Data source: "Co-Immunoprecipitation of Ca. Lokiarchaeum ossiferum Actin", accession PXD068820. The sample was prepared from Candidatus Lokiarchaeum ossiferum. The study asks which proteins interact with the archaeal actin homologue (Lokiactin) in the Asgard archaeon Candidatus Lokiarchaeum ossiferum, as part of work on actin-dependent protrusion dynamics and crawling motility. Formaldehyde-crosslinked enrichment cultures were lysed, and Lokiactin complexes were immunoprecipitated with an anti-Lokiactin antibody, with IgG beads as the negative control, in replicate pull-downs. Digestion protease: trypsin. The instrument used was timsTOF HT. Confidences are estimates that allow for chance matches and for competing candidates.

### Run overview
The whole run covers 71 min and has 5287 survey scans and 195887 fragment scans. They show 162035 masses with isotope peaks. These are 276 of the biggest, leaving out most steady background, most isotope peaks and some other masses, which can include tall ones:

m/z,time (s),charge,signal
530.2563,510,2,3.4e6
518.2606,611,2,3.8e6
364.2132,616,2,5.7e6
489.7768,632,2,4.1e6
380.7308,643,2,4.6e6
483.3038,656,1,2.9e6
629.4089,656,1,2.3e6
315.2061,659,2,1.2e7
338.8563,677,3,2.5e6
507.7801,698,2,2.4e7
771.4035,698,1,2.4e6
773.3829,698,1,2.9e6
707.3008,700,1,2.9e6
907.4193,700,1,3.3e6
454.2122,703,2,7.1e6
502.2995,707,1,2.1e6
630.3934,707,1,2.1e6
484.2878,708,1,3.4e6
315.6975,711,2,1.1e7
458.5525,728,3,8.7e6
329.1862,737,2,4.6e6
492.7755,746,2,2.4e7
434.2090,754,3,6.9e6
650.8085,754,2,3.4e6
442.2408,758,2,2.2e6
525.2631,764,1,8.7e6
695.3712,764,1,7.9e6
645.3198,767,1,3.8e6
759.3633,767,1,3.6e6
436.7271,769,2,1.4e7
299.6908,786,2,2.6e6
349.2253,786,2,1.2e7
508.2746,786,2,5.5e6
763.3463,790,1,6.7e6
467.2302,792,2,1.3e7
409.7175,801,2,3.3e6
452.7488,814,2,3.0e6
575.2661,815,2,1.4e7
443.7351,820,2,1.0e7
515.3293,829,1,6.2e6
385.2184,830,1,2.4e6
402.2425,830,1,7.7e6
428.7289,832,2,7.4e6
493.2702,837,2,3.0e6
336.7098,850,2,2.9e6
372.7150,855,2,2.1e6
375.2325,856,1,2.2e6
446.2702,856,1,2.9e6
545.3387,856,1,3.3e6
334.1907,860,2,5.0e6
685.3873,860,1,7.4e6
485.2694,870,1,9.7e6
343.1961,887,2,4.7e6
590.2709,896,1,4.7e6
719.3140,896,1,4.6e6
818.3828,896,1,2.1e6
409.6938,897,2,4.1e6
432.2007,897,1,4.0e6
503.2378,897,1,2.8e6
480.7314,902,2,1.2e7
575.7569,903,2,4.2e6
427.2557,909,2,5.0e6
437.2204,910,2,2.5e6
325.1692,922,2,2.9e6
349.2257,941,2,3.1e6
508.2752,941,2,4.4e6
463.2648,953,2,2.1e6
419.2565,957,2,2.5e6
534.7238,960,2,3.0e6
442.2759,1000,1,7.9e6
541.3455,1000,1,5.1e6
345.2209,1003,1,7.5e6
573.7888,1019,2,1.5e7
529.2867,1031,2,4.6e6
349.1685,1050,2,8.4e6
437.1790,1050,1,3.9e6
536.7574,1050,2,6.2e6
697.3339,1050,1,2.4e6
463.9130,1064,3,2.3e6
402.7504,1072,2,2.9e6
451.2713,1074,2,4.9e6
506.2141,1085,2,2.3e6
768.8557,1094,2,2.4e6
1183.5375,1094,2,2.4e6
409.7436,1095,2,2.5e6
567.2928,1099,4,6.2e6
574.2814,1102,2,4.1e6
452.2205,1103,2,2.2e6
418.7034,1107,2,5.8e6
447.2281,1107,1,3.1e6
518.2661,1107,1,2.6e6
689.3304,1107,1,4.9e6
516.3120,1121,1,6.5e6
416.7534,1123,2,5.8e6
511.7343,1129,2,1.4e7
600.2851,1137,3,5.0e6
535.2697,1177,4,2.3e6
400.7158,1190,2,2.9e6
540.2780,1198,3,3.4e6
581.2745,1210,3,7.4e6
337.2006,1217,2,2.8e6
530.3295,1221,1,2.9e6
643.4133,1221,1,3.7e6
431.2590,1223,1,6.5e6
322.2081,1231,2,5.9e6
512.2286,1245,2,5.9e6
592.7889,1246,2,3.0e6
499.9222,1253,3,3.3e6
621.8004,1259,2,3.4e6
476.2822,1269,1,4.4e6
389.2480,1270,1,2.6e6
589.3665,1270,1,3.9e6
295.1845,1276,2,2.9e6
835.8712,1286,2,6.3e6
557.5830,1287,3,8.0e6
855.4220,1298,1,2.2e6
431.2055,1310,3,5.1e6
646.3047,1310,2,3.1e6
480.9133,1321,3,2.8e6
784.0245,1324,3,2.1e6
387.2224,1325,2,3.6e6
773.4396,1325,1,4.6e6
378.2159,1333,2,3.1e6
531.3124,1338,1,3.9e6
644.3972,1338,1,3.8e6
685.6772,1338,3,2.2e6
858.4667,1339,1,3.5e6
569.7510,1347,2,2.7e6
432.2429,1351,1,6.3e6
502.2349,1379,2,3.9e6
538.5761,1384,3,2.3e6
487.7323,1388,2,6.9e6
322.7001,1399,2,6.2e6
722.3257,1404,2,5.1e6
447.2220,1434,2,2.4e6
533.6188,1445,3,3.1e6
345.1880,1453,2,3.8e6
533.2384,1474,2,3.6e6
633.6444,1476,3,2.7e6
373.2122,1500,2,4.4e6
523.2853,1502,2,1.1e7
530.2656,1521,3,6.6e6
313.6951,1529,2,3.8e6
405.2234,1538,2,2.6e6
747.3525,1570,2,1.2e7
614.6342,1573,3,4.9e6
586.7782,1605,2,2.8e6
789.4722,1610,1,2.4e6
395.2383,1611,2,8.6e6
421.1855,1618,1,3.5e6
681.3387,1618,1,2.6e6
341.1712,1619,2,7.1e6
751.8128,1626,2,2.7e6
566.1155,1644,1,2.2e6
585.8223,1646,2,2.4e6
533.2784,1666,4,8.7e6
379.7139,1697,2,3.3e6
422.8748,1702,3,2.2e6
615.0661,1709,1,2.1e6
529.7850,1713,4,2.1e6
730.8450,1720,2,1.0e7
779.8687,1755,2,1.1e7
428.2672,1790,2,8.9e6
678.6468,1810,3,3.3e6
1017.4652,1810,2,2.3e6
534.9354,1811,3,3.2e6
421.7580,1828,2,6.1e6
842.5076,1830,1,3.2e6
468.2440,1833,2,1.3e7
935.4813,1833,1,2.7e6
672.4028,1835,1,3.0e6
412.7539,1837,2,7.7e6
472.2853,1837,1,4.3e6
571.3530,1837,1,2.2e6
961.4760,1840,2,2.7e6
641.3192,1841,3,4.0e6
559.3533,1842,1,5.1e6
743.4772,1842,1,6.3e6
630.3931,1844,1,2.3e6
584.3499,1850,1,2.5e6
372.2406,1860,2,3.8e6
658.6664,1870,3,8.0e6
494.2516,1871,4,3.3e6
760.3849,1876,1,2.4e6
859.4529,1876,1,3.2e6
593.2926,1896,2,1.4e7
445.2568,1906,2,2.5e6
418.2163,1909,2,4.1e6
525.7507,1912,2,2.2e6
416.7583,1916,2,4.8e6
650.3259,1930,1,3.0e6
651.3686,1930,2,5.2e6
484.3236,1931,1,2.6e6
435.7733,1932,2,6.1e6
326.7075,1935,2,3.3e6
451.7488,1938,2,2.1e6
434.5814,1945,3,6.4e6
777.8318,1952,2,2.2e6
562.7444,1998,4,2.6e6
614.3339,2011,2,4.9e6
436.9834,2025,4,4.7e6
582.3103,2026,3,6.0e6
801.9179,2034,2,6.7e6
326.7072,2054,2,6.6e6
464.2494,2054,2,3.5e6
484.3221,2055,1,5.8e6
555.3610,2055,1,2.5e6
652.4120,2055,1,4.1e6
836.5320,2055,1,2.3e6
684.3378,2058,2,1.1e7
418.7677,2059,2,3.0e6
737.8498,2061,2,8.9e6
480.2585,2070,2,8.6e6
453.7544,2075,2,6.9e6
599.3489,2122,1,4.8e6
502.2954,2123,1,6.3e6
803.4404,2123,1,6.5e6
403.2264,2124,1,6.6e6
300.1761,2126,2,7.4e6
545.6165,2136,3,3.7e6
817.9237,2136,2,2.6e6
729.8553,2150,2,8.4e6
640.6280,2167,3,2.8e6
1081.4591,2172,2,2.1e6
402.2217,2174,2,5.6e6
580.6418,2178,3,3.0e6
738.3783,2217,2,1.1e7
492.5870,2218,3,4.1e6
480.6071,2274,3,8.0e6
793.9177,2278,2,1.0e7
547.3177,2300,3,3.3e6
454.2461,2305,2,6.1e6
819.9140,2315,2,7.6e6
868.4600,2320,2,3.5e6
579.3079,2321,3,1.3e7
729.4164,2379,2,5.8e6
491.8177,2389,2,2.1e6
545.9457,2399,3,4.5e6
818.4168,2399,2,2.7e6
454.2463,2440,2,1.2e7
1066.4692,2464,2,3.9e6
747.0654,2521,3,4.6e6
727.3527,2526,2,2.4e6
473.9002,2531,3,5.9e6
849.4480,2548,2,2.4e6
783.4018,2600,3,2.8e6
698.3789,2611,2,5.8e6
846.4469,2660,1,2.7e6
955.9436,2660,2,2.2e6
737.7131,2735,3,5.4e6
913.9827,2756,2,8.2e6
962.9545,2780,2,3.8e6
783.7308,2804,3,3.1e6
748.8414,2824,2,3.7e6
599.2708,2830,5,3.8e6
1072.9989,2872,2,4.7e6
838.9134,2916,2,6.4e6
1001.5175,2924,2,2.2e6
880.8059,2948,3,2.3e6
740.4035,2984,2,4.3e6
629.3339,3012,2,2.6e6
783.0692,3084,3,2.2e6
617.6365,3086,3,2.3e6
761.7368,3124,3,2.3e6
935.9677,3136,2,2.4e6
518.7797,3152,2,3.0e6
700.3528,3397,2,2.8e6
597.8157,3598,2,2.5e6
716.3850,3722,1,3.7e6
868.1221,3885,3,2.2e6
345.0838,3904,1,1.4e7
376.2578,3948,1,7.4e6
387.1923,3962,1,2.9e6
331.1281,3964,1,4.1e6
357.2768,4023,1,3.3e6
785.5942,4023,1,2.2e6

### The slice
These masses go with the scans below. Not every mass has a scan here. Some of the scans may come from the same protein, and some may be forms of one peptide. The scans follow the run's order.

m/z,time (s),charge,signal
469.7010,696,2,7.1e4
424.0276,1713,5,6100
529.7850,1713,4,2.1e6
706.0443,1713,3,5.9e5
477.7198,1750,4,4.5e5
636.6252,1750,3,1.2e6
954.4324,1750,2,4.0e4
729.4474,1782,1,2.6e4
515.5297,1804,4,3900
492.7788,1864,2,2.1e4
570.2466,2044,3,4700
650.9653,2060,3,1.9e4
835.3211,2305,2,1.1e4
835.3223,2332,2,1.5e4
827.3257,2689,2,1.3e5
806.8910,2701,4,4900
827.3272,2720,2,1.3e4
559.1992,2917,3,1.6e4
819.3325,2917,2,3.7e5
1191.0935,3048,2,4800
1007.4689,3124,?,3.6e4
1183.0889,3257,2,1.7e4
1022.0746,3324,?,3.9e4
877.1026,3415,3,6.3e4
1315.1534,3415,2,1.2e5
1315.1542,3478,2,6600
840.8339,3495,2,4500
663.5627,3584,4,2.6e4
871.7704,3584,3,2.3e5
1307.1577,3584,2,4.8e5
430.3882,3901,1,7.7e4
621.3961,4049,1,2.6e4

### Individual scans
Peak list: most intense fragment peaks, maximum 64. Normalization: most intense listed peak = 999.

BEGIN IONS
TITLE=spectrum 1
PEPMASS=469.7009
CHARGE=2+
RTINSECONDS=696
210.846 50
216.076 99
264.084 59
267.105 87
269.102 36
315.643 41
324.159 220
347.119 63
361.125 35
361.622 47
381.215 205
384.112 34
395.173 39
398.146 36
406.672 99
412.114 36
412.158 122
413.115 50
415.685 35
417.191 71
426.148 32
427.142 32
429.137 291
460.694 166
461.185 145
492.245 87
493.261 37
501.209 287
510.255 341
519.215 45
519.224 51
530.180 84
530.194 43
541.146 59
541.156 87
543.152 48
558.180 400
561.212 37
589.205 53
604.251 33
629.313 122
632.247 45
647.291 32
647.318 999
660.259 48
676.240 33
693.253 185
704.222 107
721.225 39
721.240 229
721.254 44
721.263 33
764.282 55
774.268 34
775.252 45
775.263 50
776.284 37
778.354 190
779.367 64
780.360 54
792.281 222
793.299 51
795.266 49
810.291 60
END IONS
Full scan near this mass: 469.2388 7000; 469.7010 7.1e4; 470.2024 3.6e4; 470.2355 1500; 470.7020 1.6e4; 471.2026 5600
Best hit: C(cam)MHEYAK
Probability: 99%
Identified fragments:
264.084: a2
324.159: y5²⁺
361.125: b5²⁺
381.215: y3
398.146: internal MHE
429.137: b3
460.694: parent-H2O²⁺
461.185: parent-NH3²⁺
492.245: y4-H2O
501.209: internal HEYA
510.255: y4
558.180: b4
561.212: internal MHEY
647.318: y5
721.240: b5
764.282: a6
774.268: b6-H2O
778.354: y6
792.281: b6

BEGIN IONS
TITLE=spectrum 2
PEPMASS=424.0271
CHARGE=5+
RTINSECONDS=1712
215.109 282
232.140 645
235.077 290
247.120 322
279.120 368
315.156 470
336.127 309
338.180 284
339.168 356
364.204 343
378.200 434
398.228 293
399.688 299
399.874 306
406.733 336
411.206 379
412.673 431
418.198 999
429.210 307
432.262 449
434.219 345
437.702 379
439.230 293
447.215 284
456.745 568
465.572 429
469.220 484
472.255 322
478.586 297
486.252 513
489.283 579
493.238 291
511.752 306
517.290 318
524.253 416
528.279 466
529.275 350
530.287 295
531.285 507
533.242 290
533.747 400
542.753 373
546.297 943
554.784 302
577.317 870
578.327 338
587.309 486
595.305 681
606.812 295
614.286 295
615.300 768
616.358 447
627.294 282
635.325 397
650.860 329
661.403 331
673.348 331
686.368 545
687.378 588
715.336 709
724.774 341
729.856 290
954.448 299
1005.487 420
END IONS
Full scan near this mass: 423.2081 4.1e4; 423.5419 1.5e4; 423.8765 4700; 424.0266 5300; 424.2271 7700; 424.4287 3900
Best hit: GHVVHGVC(cam)TGKPVEIGGSLGR
Probability: 90%
Identified fragments:
232.140: y2
378.200: b11³⁺
432.262: y4
472.255: y5-NH3
489.283: y5
528.279: y6-H2O
529.275: y6-NH3
530.287: b5
546.297: y6
587.309: b6
606.812: b12-NH3²⁺
686.368: b7

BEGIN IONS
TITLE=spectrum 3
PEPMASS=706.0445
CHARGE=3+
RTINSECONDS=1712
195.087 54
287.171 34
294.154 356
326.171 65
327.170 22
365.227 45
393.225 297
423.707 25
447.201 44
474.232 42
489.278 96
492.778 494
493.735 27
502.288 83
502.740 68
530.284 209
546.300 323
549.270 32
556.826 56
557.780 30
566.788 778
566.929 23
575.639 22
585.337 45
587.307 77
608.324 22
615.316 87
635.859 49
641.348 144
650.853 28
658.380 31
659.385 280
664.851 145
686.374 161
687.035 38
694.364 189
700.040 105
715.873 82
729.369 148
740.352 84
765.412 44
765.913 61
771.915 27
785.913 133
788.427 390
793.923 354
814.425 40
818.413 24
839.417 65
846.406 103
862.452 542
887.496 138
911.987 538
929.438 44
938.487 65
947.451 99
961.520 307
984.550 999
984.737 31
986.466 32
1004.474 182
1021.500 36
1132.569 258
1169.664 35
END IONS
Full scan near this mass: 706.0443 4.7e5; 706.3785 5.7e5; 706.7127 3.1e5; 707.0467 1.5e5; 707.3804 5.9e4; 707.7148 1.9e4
The same neutral mass as scan 2, at another charge and at about the same time. Shared peaks include scan 2's b5, b6, b7, y5 and y6.
Best hit: GHVVHGVC(cam)TGKPVEIGGSLGR
Probability: 99%
Identified fragments:
195.087: b2
287.171: internal TGK
294.154: b3
326.171: internal PVE
365.227: a4
393.225: b4
423.707: b8²⁺
447.201: internal C(cam)TGK
474.232: b9²⁺
489.278: y5
492.778: y10²⁺
493.735: b10-H2O²⁺
502.288: a5
502.740: b10²⁺
530.284: b5
546.300: y6
556.826: y11²⁺
557.780: b11-H2O²⁺
566.788: b11²⁺
585.337: y12²⁺
587.307: b6
608.324: y18³⁺
615.316: b12²⁺
635.859: y13²⁺
641.348: y19³⁺
658.380: a7
659.385: y7
664.851: b13²⁺
686.374: b7
687.035: y20³⁺
700.040: parent-H2O³⁺
715.873: y14²⁺
729.369: b14²⁺
765.412: y15²⁺
765.913: y15²⁺ 13C
785.913: b15²⁺
788.427: y8
793.923: y16²⁺
814.425: b16²⁺
818.413: a8
846.406: b8
862.452: y17²⁺
887.496: y9
911.987: y18²⁺
929.438: b9-H2O
947.451: b9
961.520: y19²⁺
984.550: y10
986.466: b10-H2O
1004.474: b10
1132.569: b11
1169.664: y12

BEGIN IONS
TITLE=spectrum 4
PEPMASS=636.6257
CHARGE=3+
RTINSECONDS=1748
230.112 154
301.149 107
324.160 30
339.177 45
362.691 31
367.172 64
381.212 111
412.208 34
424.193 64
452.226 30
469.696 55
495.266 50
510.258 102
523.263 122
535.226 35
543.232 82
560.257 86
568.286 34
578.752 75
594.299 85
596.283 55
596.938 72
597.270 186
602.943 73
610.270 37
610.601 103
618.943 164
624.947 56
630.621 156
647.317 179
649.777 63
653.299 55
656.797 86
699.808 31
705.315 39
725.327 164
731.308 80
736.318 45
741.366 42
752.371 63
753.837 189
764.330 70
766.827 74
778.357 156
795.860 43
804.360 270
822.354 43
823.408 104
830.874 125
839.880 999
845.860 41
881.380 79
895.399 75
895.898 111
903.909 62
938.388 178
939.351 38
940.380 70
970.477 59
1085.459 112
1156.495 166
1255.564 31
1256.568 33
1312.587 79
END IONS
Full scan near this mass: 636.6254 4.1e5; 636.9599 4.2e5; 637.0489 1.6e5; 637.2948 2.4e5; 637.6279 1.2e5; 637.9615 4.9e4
Relative to scan 1, this peptide measures about 969.47 Da heavier. Shared peaks include that scan's y3, y4, y5, y5²⁺ and y6. Shifted by that mass, divided by the ion's charge: scan 1's b5²⁺ to 845.860 (b15²⁺ here).
Best hit: TQATGHGVAFC(cam)MHEYAK
Probability: 99%
Identified fragments:
230.112: b2
301.149: b3
324.160: y5²⁺
367.172: internal ATGH
381.212: y3
412.208: b9²⁺
469.696: y7²⁺
510.258: y4
543.232: y8²⁺
560.257: y15³⁺
568.286: a6
578.752: y9²⁺
596.283: b6
602.943: y16³⁺
630.621: parent-H2O³⁺
647.317: y5
653.299: b7
656.797: y11²⁺
699.808: b13²⁺
725.327: y12²⁺
752.371: b8
753.837: y13²⁺
764.330: b14²⁺
778.357: y6
804.360: y14²⁺
823.408: b9
830.874: y15-H2O²⁺
839.880: y15²⁺
845.860: b15²⁺
881.380: b16²⁺
895.399: y16-NH3²⁺
895.898: y16-NH3²⁺ 13C
903.909: y16²⁺
938.388: y7
970.477: b10
1085.459: y8
1156.495: y9
1255.564: y10
1256.568: y10 13C
1312.587: y11

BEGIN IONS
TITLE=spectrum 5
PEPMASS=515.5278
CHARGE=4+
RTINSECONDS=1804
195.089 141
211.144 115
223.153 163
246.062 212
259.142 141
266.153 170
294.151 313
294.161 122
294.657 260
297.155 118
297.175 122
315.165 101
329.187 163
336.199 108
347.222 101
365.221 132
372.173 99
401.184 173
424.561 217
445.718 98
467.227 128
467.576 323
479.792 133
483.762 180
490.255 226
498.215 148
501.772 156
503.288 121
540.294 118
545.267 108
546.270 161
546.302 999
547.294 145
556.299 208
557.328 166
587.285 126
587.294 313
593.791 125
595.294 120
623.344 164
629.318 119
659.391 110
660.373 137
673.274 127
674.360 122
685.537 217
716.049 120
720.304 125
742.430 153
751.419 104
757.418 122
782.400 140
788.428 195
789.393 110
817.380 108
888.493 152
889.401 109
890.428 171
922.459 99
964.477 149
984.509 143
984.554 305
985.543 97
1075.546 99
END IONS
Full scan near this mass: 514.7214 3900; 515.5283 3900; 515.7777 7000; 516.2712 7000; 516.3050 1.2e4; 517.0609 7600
Against scan 3, this peptide measures about 57.03 Da lighter. Shared peaks include that scan's b2, b3, b6, y6, y7, y8 and y10. Moved by the same mass, divided by the ion's charge: scan 3's b8 to 789.393, b9 to 890.428, b9²⁺ to 445.718, b11 to 1075.546.
Best hit: GHVVHGVCTGKPVEIGGSLGR
Probability: 99%
Identified fragments:
195.089: b2
294.151: b3
315.165: internal IGGS
424.561: b13³⁺
445.718: b9²⁺
467.576: b14³⁺
483.762: y10-H2O²⁺
546.302: y6
556.299: y17³⁺
587.294: b6
659.391: y7
788.428: y8
789.393: b8
890.428: b9
984.554: y10
1075.546: b11

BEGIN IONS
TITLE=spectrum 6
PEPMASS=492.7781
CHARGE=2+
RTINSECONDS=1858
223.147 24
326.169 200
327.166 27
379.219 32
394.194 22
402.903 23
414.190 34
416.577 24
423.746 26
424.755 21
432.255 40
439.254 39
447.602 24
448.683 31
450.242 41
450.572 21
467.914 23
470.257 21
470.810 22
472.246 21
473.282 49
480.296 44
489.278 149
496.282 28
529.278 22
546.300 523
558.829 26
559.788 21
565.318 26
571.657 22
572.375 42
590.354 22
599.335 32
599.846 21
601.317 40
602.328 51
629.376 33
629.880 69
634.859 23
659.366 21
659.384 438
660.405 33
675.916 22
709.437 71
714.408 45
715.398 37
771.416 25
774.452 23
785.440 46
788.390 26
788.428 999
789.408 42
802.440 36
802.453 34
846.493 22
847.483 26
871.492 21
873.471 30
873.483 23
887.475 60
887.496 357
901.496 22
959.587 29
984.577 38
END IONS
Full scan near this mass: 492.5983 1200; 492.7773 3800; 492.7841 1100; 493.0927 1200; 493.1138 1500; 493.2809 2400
Relative to scan 5, this peptide measures about 1074.54 Da lighter. Recurring here: that scan's y6, y7 and y8.
Best hit: PVEIGGSLGR
Probability: 99%
Identified fragments:
326.169: b3
432.255: y4
439.254: b4
472.246: y5-NH3
489.278: y5
496.282: b5
529.278: y6-NH3
546.300: y6
659.384: y7
788.428: y8
887.496: y9

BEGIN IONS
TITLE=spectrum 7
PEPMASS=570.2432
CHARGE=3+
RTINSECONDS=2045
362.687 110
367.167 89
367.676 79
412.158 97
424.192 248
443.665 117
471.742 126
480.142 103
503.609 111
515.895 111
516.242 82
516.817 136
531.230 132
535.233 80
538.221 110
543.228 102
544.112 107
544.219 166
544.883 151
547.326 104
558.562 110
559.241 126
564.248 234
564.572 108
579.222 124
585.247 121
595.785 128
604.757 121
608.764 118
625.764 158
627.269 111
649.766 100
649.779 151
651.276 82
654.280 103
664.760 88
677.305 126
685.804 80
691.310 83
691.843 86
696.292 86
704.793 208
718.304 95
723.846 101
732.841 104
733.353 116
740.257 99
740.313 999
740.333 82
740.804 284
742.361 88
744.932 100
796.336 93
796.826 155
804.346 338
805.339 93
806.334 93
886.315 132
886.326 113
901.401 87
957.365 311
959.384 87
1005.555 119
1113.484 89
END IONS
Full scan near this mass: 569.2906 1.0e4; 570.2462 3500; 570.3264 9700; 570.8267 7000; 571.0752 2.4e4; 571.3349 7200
Compared with scan 4, the neutral mass is about 199.15 Da lighter. Shifted by that mass, divided by the ion's charge: scan 4's y6 to 579.222 (y4 here), y8 to 886.326 (y6 here), y8²⁺ to 443.665 (y6²⁺ here), y9 to 957.365 (y7 here), y12²⁺ to 625.764 (y10²⁺ here).
Best hit: TQATGHGVAFC(cam)MHEY
Probability: 99%
Identified fragments:
367.676: b8-H2O²⁺
443.665: y6²⁺
564.248: parent-H2O³⁺
564.572: parent-NH3³⁺
579.222: y4
625.764: y10²⁺
654.280: y11²⁺
704.793: y12²⁺
740.313: y13²⁺
804.346: y14²⁺
886.326: y6
957.365: y7
1113.484: b11-NH3

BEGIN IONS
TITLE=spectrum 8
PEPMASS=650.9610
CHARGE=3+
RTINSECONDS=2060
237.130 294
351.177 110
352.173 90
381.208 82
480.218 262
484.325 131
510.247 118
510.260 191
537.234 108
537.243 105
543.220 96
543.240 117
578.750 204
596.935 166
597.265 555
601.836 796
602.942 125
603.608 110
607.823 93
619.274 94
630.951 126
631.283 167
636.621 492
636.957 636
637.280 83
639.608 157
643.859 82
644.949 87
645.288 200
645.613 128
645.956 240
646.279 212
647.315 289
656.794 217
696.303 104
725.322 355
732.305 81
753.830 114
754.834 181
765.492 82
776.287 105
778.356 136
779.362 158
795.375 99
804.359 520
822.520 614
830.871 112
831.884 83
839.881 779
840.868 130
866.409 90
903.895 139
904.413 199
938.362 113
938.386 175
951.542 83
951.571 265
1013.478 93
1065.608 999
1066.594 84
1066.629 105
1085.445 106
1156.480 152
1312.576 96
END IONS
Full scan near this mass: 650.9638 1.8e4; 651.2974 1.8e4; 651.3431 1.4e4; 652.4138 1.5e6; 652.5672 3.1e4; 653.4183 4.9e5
Relative to scan 4, this peptide measures about 43.01 Da heavier. Recurring here: that scan's y11, y11²⁺, y12²⁺, y13²⁺, y14²⁺, y15²⁺, y16²⁺ and y16³⁺. Shifted by that mass: that scan's b7 to 696.303, b8 to 795.375, b9 to 866.409, b10 to 1013.478.
Best hit: (carb)-TQATGHGVAFC(cam)MHEYAK
Probability: 75%
Identified fragments:
351.177: internal GHGV
381.208: y3
510.260: y4
543.240: y8²⁺
578.750: y9²⁺
602.942: y16³⁺
619.274: y10-H2O²⁺
644.949: parent-H2O³⁺
645.288: parent-NH3³⁺
647.315: y5
656.794: y11²⁺
696.303: b7
725.322: y12²⁺
753.830: y13²⁺
778.356: y6
795.375: b8
804.359: y14²⁺
830.871: y15-H2O²⁺
839.881: y15²⁺
866.409: b9
903.895: y16²⁺
938.386: y7
1013.478: b10
1085.445: y8
1156.480: y9
1312.576: y11

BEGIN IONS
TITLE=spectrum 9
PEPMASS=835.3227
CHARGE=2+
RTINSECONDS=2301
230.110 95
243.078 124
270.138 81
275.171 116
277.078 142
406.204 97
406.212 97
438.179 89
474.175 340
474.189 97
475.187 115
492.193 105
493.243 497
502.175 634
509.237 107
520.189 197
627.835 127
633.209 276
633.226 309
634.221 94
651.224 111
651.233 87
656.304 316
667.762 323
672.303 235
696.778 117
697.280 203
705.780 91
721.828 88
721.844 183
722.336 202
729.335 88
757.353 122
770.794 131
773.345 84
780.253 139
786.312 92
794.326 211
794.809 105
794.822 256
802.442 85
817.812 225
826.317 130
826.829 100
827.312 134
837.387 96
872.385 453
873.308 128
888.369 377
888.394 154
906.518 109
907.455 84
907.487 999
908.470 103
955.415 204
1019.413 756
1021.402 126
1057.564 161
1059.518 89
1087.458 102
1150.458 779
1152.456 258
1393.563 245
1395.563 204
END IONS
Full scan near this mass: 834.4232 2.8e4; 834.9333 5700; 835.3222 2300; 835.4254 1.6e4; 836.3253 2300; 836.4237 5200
Best hit: EM(ox)GWMM(ox)DTYSMQK
Probability: 99%
Identified fragments:
275.171: y2
406.212: y3
492.193: a4
493.243: y4
502.175: b4-H2O
520.189: b4
633.209: b5-H2O
651.224: b5
656.304: y5
697.280: y11²⁺
757.353: y6
770.794: y12²⁺
780.253: b6-H2O
826.317: parent-H2O²⁺
872.385: y7
955.415: y8-CH4SO
1019.413: y8
1150.458: y9
1393.563: y11

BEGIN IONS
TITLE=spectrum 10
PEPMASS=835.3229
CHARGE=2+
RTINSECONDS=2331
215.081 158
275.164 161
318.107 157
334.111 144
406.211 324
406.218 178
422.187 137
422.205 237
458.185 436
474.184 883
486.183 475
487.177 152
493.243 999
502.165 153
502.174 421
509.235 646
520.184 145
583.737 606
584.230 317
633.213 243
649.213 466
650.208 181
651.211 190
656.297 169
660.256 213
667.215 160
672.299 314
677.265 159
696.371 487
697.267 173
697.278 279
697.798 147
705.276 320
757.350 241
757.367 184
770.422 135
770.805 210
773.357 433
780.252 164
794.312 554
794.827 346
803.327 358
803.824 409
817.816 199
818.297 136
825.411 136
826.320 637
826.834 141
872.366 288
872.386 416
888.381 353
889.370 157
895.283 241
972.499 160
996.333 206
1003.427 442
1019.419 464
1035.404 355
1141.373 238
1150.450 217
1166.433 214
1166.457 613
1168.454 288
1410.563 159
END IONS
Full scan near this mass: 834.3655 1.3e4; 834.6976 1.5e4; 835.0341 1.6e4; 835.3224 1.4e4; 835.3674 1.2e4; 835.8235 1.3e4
Best hit: EM(ox)GWMMDTYSM(ox)QK
Probability: 35%
Other contenders: EM(ox)GWMM(ox)DTYSMQK, 20%; EMGWM(ox)MDTYSM(ox)QK, 20%; EM(ox)GWM(ox)MDTYSMQK, 15%
Same sequence; the site is what is uncertain.
Identified fragments, taking the likeliest candidate:
334.111: b3
422.205: y3
502.174: b4-H2O
509.235: y4
520.184: b4
633.213: b5-H2O
660.256: y10-NH3²⁺
672.299: y5
697.278: y11²⁺
770.805: y12²⁺
773.357: y6
826.320: parent-H2O²⁺
888.381: y7
1019.419: y8
1150.450: y9

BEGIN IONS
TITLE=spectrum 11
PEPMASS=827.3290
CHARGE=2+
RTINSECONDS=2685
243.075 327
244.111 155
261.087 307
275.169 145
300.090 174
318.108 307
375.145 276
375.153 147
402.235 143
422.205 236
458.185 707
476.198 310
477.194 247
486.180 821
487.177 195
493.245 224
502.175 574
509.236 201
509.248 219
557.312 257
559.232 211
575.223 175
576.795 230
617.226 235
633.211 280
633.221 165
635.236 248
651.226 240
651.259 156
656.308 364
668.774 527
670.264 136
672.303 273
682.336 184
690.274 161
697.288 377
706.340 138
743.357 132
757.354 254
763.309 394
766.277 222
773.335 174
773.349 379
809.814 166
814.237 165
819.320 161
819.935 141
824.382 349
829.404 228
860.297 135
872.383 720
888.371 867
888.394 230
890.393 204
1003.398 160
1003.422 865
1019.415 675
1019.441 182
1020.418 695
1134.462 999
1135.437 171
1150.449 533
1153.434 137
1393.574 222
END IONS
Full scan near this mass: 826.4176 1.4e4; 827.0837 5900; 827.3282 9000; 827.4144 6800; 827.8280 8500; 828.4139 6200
Against scan 9, this peptide measures about 15.99 Da lighter. Recurring here: that scan's y2, y8, y9, y11 and y11²⁺. Moved by the same mass: that scan's b5 to 635.236.
Best hit: EMGWMMDTYSM(ox)QK
Probability: 75%
Other contenders: EMGWM(ox)MDTYSMQK, 20%
Same sequence; the site is what is uncertain.
Identified fragments, taking the likeliest candidate:
243.075: b2-H2O
261.087: b2
275.169: y2
318.108: b3
375.145: internal MGW
422.205: y3
486.180: b4-H2O
509.236: y4
617.226: b5-H2O
635.236: b5
668.774: y10²⁺
672.303: y5
697.288: y11²⁺
766.277: b6
773.349: y6
824.382: y7-CH4SO
888.371: y7
1019.415: y8
1020.418: y8 13C
1150.449: y9
1393.574: y11

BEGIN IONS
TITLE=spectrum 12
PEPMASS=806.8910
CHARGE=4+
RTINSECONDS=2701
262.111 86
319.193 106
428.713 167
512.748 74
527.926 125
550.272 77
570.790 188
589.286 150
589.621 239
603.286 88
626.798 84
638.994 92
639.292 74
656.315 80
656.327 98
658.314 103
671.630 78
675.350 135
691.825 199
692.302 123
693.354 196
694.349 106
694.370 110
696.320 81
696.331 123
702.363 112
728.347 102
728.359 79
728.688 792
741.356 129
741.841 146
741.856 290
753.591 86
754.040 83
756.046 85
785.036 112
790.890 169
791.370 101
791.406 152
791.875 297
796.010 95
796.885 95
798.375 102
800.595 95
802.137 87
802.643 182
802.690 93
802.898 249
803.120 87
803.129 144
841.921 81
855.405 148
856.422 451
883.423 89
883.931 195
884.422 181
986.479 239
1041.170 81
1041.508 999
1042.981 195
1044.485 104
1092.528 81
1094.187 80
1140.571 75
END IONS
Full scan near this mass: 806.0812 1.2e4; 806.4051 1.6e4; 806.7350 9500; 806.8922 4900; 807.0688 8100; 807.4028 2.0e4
Best hit: RHNMKPEEC(cam)TVVVQ(deam)GFGNVGQYTC(cam)LTAK
Probability: 35%
Other contenders: RHN(deam)MKPEEC(cam)TVVVQGFGNVGQYTC(cam)LTAK, 30%; RHNMKPEEC(cam)TVVVQGFGN(deam)VGQYTC(cam)LTAK, 10%
Same sequence; the site is what is uncertain.
Identified fragments, taking the likeliest candidate:
319.193: y3
428.713: y7²⁺
512.748: y9-NH3²⁺
570.790: y10²⁺
589.621: b15³⁺
656.327: y12²⁺
675.350: y6-H2O
691.825: b11²⁺
693.354: y6
728.688: b19³⁺
741.356: b12²⁺
790.890: b13²⁺
802.643: parent-NH3⁴⁺
802.898: parent-NH3⁴⁺ 13C
855.405: b14²⁺
856.422: y7
883.931: b15²⁺
1041.508: y9
1042.981: b18²⁺
1092.528: b19²⁺
1140.571: y10

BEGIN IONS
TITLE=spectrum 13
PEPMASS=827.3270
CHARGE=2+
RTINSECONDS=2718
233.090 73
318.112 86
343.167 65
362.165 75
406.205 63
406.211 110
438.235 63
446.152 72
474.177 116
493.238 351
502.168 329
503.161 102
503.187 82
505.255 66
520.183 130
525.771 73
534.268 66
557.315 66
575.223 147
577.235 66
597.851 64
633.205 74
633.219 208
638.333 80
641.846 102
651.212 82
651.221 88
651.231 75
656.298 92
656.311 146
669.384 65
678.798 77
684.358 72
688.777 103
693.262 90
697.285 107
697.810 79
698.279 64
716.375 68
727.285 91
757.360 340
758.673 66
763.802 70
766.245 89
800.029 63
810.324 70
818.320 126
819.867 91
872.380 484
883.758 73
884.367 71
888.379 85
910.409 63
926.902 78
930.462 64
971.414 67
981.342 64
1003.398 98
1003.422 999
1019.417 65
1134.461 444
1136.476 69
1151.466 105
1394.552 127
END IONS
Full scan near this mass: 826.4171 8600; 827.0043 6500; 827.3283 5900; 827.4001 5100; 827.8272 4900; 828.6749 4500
Against scan 9, this peptide measures about 15.99 Da lighter. The peaks in common include scan 9's b4, b5, y3, y4, y5, y6 and y7. Moved by the same mass: scan 9's y8 to 1003.422, y9 to 1134.461.
Best hit: EM(ox)GWMMDTYSMQK
Probability: 65%
Other contenders: EMGW(ox)MMDTYSMQK, 30%
Same sequence; the site is what is uncertain.
Identified fragments, taking the likeliest candidate:
406.211: y3
493.238: y4
502.168: b4-H2O
520.183: b4
633.219: b5-H2O
651.231: b5
656.311: y5
757.360: y6
818.320: parent-H2O²⁺
872.380: y7
1003.422: y8
1134.461: y9

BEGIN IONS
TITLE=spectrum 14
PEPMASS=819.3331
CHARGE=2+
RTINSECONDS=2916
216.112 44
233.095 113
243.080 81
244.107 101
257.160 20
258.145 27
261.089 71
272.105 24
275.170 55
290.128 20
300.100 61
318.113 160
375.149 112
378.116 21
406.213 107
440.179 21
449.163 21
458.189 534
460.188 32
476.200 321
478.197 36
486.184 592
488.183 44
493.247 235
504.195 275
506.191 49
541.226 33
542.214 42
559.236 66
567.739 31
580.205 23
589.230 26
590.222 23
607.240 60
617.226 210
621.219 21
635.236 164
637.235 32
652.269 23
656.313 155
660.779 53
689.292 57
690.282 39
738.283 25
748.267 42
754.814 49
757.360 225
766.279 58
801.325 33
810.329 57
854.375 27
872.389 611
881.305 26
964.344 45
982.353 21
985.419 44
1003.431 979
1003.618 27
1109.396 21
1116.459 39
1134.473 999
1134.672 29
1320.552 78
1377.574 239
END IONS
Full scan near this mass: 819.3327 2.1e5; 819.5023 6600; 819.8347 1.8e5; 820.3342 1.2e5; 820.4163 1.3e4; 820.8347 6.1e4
Compared with scan 9, the neutral mass is about 31.98 Da lighter. The peaks in common include that scan's y2, y3, y4, y5, y6 and y7. Shifted by that mass, divided by the ion's charge: that scan's y12²⁺ to 754.814.
Best hit: EMGWMMDTYSMQK
Probability: 99%
Identified fragments:
233.095: a2
243.080: b2-H2O
258.145: y2-NH3
261.089: b2
275.170: y2
300.100: b3-H2O
318.113: b3
375.149: internal MGW
378.116: internal MMD
406.213: y3
476.200: a4
486.184: b4-H2O
493.247: y4
504.195: b4
506.191: internal MGWM
567.739: y9²⁺
607.240: a5
617.226: b5-H2O
635.236: b5
652.269: y10-NH3²⁺
656.313: y5
660.779: y10²⁺
689.292: y11²⁺
738.283: a6
748.267: b6-H2O
754.814: y12²⁺
757.360: y6
766.279: b6
810.329: parent-H2O²⁺
854.375: y7-H2O
872.389: y7
881.305: b7
964.344: b8-H2O
982.353: b8
985.419: y8-H2O
1003.431: y8
1116.459: y9-H2O
1134.473: y9
1320.552: y10
1377.574: y11

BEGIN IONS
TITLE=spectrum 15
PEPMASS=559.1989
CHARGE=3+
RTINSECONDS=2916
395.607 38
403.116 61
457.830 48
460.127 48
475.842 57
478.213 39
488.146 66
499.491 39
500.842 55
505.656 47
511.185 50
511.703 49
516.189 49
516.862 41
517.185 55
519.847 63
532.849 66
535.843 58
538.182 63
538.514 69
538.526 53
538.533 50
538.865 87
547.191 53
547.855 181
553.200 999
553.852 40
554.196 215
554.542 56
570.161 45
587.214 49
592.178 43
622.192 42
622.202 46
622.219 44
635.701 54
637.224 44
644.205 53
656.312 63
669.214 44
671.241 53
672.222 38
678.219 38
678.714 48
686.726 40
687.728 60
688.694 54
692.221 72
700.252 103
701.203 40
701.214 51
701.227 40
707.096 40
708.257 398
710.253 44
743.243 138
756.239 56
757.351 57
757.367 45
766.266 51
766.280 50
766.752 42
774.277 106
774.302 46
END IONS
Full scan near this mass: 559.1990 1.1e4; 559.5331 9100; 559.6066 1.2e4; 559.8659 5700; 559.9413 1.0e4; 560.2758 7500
Best hit: none found

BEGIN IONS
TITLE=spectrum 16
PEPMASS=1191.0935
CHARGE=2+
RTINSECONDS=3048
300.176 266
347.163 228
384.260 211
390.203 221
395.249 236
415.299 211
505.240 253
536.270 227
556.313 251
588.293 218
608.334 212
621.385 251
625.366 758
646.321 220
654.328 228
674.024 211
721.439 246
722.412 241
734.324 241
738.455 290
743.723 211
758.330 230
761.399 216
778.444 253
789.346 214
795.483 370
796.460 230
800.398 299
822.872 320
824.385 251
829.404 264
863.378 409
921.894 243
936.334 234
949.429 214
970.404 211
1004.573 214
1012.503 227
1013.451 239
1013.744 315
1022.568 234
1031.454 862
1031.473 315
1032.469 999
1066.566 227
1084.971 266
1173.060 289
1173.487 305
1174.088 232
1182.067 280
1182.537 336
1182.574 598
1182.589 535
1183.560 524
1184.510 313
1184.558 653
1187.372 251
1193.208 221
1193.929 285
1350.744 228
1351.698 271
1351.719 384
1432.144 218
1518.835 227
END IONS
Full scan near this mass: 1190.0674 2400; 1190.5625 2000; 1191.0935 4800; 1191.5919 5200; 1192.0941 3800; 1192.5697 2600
Best hit: unidentified

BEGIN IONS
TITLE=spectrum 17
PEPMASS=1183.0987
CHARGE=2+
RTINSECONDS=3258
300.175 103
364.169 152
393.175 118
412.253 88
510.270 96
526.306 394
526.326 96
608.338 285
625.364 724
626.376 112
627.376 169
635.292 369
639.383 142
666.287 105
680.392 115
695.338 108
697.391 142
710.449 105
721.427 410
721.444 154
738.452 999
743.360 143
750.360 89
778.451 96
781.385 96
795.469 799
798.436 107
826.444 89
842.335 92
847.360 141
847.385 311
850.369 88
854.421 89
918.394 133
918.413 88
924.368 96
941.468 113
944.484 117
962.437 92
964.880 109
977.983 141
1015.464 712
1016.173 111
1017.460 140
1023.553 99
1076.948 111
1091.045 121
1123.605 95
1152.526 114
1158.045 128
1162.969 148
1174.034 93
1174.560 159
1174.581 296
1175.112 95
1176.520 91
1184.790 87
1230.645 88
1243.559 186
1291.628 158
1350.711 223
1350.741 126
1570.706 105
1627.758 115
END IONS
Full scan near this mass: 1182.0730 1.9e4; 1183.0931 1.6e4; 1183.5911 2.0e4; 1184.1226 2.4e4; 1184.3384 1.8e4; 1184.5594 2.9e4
Best hit: ANIINVIGPETDIPAPDMNTGGR
Probability: 90%
Identified fragments:
412.253: b4
526.306: b5
608.338: b6-NH3
625.364: b6
635.292: y6
721.427: b7-NH3
738.452: b7
778.451: b8-NH3
795.469: b8
847.385: y8
918.413: y9
1015.464: y10
1174.581: parent-NH3²⁺
1243.559: y12
1350.741: b13
1570.706: y15
1627.758: y16

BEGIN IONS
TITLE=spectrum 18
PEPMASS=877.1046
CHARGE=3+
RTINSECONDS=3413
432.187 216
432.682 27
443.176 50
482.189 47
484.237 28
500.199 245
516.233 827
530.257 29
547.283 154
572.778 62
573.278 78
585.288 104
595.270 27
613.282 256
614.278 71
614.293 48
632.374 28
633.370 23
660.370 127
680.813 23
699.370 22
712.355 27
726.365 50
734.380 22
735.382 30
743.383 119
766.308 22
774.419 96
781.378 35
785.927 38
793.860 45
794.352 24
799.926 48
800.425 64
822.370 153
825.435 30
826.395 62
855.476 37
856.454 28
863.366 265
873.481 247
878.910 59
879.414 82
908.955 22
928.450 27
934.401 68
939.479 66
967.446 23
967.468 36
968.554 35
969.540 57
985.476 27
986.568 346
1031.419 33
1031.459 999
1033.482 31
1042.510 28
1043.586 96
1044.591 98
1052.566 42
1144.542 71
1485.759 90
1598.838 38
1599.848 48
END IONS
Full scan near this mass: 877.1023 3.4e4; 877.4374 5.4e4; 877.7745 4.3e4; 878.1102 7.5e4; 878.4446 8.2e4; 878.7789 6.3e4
Best hit: FTANIINVIGPETDIPAPDM(ox)NTGGR
Probability: 99%
Identified fragments:
432.187: y8²⁺
443.176: internal PETD
516.233: y10²⁺
530.257: b5-NH3
547.283: b5
572.778: y11²⁺
573.278: y11²⁺ 13C
632.374: a6
660.370: b6
680.813: y13²⁺
766.308: y7
774.419: b7
793.860: y15²⁺
822.370: y16²⁺
855.476: b8-H2O
856.454: b8-NH3
863.366: y8
873.481: b8
878.910: y17²⁺
879.414: y17²⁺ 13C
928.450: y18²⁺
934.401: y9
968.554: b9-H2O
969.540: b9-NH3
985.476: y19²⁺
986.568: b9
1031.459: y10
1033.482: y20-NH3²⁺
1043.586: b10
1044.591: b10 13C
1144.542: y11
1485.759: b14
1598.838: b15
1599.848: b15 13C

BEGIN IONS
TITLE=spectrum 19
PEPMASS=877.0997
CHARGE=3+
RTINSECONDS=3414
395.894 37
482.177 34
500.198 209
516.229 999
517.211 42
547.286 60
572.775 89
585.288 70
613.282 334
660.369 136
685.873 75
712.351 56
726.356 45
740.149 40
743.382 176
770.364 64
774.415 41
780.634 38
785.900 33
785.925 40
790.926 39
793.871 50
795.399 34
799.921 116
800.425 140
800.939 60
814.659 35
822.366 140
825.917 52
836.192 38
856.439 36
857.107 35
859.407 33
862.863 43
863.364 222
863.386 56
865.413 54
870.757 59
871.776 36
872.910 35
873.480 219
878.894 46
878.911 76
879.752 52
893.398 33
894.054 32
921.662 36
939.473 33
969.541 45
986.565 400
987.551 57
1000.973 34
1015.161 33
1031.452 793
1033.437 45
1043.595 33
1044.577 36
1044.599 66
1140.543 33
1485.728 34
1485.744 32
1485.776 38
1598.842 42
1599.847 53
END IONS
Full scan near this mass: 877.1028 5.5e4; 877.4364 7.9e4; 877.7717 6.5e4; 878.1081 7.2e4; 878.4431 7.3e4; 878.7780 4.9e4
The same precursor as scan 18 and at about the same time. Recurring here: scan 18's b15, y8, y10, y10²⁺, y11²⁺, y15²⁺, y16²⁺ and y17²⁺.
Best hit: FTANIINVIGPETDIPAPDM(ox)NTGGR
Probability: 90%
Identified fragments:
516.229: y10²⁺
547.286: b5
572.775: y11²⁺
660.369: b6
774.415: b7
793.871: y15²⁺
822.366: y16²⁺
863.364: y8
873.480: b8
878.911: y17²⁺
969.541: b9-NH3
986.565: b9
1031.452: y10
1043.595: b10
1485.744: b14
1598.842: b15
1599.847: b15 13C

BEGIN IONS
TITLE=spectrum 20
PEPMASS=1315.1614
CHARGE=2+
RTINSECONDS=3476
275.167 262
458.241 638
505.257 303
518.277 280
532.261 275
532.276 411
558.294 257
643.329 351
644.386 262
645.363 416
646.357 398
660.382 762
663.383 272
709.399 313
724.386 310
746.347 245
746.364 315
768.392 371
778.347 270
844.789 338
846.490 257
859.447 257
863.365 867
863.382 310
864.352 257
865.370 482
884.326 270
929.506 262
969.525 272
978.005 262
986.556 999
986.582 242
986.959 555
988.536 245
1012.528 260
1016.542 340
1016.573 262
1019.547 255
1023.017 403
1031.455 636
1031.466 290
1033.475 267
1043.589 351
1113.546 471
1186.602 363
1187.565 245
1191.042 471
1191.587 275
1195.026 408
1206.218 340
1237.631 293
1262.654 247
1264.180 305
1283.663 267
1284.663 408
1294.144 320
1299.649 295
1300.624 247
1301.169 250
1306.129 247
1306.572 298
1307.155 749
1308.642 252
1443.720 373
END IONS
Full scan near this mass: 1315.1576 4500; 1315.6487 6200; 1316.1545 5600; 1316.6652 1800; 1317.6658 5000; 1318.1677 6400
Same neutral mass as scan 18, at another charge. Recurring here: scan 18's b6, b9, b10, y8 and y10.
Best hit: FTANIINVIGPETDIPAPDM(ox)NTGGR
Probability: 60%
Identified fragments:
660.382: b6
863.365: y8
969.525: b9-NH3
986.556: b9
1031.455: y10
1043.589: b10
1306.129: parent-H2O²⁺

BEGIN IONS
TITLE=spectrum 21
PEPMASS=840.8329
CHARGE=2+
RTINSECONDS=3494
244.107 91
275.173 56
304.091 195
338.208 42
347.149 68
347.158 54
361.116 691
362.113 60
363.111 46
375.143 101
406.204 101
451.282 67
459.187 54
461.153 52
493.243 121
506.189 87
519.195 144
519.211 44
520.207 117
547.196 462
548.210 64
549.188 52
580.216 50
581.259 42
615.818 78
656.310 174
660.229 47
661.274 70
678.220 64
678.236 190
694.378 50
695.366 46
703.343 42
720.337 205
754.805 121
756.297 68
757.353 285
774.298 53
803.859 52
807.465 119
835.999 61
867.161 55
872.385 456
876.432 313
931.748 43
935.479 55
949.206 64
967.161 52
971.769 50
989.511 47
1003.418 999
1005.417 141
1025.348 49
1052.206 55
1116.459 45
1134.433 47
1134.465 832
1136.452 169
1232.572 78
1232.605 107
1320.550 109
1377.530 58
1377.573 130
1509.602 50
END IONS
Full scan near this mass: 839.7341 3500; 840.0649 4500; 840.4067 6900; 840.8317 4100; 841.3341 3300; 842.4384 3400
Against scan 14, the neutral mass is about 43.00 Da heavier. Shared peaks include scan 14's y5, y6, y7, y8, y9, y10, y11 and y12²⁺. Moved by the same mass: that scan's b2 to 304.091, b3 to 361.116, b4 to 547.196, b5 to 678.236, b8 to 1025.348.
Best hit: (carb)-EMGWMMDTYSMQK
Probability: 90%
Identified fragments:
244.107: internal GW
275.173: y2
304.091: b2
361.116: b3
406.204: y3
493.243: y4
506.189: internal MGWM
547.196: b4
656.310: y5
660.229: b5-H2O
678.236: b5
754.805: y12²⁺
757.353: y6
872.385: y7
1003.418: y8
1025.348: b8
1116.459: y9-H2O
1134.465: y9
1320.550: y10
1377.573: y11

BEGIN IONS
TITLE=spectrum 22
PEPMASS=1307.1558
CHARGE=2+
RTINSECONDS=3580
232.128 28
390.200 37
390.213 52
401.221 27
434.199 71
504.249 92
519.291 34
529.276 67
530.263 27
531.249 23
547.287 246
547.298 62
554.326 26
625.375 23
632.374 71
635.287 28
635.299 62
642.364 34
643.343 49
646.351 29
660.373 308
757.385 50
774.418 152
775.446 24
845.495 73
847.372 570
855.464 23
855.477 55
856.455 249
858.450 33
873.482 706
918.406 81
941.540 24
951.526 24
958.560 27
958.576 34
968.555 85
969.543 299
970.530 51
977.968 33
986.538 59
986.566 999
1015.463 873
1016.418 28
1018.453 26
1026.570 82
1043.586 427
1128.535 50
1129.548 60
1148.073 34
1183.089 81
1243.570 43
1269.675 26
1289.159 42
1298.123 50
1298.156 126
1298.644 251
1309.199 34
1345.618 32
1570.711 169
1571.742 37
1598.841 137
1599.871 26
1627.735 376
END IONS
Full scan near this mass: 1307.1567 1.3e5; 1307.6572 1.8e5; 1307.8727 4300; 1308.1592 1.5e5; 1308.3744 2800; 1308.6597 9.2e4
Against scan 19, this peptide measures about 15.98 Da lighter. Shared peaks include scan 19's b5, b6, b7, b8, b9, b10 and b15. Shifted by that mass: that scan's y8 to 847.372, y10 to 1015.463.
Best hit: FTANIINVIGPETDIPAPDMNTGGR
Probability: 99%
Identified fragments:
390.213: y4
434.199: b4
504.249: y5
519.291: a5
529.276: b5-H2O
530.263: b5-NH3
547.287: b5
632.374: a6
635.299: y6
642.364: b6-H2O
643.343: b6-NH3
660.373: b6
757.385: b7-NH3
774.418: b7
847.372: y8
855.477: b8-H2O
856.455: b8-NH3
873.482: b8
918.406: y9
958.576: a9
968.555: b9-H2O
969.543: b9-NH3
986.566: b9
1015.463: y10
1026.570: b10-NH3
1043.586: b10
1128.535: y11
1129.548: y11 13C
1183.089: y23²⁺
1243.570: y12
1269.675: b12
1298.156: parent-H2O²⁺
1298.644: parent-NH3²⁺
1570.711: y15
1598.841: b15
1627.735: y16

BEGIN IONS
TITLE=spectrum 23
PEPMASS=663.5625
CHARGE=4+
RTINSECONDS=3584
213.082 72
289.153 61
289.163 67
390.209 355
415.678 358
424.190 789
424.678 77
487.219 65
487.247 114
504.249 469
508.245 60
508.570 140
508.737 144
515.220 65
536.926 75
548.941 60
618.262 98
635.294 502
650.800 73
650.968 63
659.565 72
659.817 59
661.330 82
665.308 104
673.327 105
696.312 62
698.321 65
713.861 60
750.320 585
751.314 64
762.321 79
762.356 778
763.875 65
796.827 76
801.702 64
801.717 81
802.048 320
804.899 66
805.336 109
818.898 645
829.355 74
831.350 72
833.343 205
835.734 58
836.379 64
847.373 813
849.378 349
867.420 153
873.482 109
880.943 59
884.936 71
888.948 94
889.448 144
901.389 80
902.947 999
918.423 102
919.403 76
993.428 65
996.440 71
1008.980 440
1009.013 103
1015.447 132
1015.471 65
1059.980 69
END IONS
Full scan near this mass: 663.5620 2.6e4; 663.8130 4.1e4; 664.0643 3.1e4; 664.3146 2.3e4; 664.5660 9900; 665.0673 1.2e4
Best hit: FTANIINVIGPETDIPAPDMNTGGR, carrying a calcium ion in place of two protons (+37.947 Da) at an undetermined site
Probability: 40%
Identified fragments:
289.163: y3
390.209: y4
415.678: y8-NH3²⁺
424.190: y8²⁺
487.219: y5-NH3
504.249: y5
508.245: y10²⁺
618.262: y6-NH3
635.294: y6
750.320: y7
829.355: y8-H2O
833.343: y16²⁺
847.373: y8
873.482: b8
901.389: y9-NH3
918.423: y9
996.440: y19²⁺
1015.471: y10

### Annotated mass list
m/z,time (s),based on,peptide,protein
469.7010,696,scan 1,C(cam)MHEYAK,Glutamate dehydrogenase (A0ABY6HZ48)
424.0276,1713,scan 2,GHVVHGVC(cam)TGKPVEIGGSLGR,Glutamate dehydrogenase (A0ABY6HZ48)
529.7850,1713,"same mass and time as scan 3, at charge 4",GHVVHGVC(cam)TGKPVEIGGSLGR,Glutamate dehydrogenase (A0ABY6HZ48)
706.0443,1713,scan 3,GHVVHGVC(cam)TGKPVEIGGSLGR,Glutamate dehydrogenase (A0ABY6HZ48)
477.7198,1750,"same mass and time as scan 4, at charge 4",TQATGHGVAFC(cam)MHEYAK,Glutamate dehydrogenase (A0ABY6HZ48)
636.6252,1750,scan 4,TQATGHGVAFC(cam)MHEYAK,Glutamate dehydrogenase (A0ABY6HZ48)
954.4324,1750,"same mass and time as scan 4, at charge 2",TQATGHGVAFC(cam)MHEYAK,Glutamate dehydrogenase (A0ABY6HZ48)
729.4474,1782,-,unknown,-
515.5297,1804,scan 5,GHVVHGVCTGKPVEIGGSLGR,Glutamate dehydrogenase (A0ABY6HZ48)
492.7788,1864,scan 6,PVEIGGSLGR,Glutamate dehydrogenase (A0ABY6HZ48)
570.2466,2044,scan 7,TQATGHGVAFC(cam)MHEY,Glutamate dehydrogenase (A0ABY6HZ48)
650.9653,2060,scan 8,(carb)-TQATGHGVAFC(cam)MHEYAK (uncertain),"Glutamate dehydrogenase (A0ABY6HZ48), if the peptide is right"
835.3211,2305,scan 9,EM(ox)GWMM(ox)DTYSMQK,Glutamate dehydrogenase (A0ABY6HZ48)
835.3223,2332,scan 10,EM(ox)GWMMDTYSM(ox)QK (site uncertain),Glutamate dehydrogenase (A0ABY6HZ48)
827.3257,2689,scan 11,EMGWMMDTYSM(ox)QK (site uncertain),Glutamate dehydrogenase (A0ABY6HZ48)
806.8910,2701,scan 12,RHNMKPEEC(cam)TVVVQ(deam)GFGNVGQYTC(cam)LTAK (only a guess),"Glutamate dehydrogenase (A0ABY6HZ48), if the peptide is right"
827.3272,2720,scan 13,EM(ox)GWMMDTYSMQK (site uncertain),Glutamate dehydrogenase (A0ABY6HZ48)
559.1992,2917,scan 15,unknown,-
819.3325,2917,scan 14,EMGWMMDTYSMQK,Glutamate dehydrogenase (A0ABY6HZ48)
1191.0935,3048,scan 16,unknown,-
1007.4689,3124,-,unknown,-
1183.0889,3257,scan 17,ANIINVIGPETDIPAPDMNTGGR,Glutamate dehydrogenase (A0ABY6HZ48)
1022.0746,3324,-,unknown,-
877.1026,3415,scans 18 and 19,FTANIINVIGPETDIPAPDM(ox)NTGGR,Glutamate dehydrogenase (A0ABY6HZ48)
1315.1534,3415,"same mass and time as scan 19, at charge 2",FTANIINVIGPETDIPAPDM(ox)NTGGR,Glutamate dehydrogenase (A0ABY6HZ48)
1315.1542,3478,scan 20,FTANIINVIGPETDIPAPDM(ox)NTGGR (uncertain),"Glutamate dehydrogenase (A0ABY6HZ48), if the peptide is right"
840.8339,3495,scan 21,(carb)-EMGWMMDTYSMQK,Glutamate dehydrogenase (A0ABY6HZ48)
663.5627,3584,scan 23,FTANIINVIGPETDIPAPDMNTGGR with a calcium ion in place of two protons (+37.947 Da); the site is not settled (only a guess),"Glutamate dehydrogenase (A0ABY6HZ48), if the peptide is right"
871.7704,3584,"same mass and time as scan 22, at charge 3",FTANIINVIGPETDIPAPDMNTGGR,Glutamate dehydrogenase (A0ABY6HZ48)
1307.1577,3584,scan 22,FTANIINVIGPETDIPAPDMNTGGR,Glutamate dehydrogenase (A0ABY6HZ48)
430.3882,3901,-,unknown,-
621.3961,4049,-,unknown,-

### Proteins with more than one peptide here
- Scans 1, 2, 3, 4, 5, 6, 7, 9, 10, 11, 13, 14, 17, 18, 19, 21 and 22: 8 peptides of Glutamate dehydrogenase (NEF87_004432, A0ABY6HZ48). These scans cover residues 128-203 of its 418 residues. Scans 8, 12, 20 and 23 may belong here too.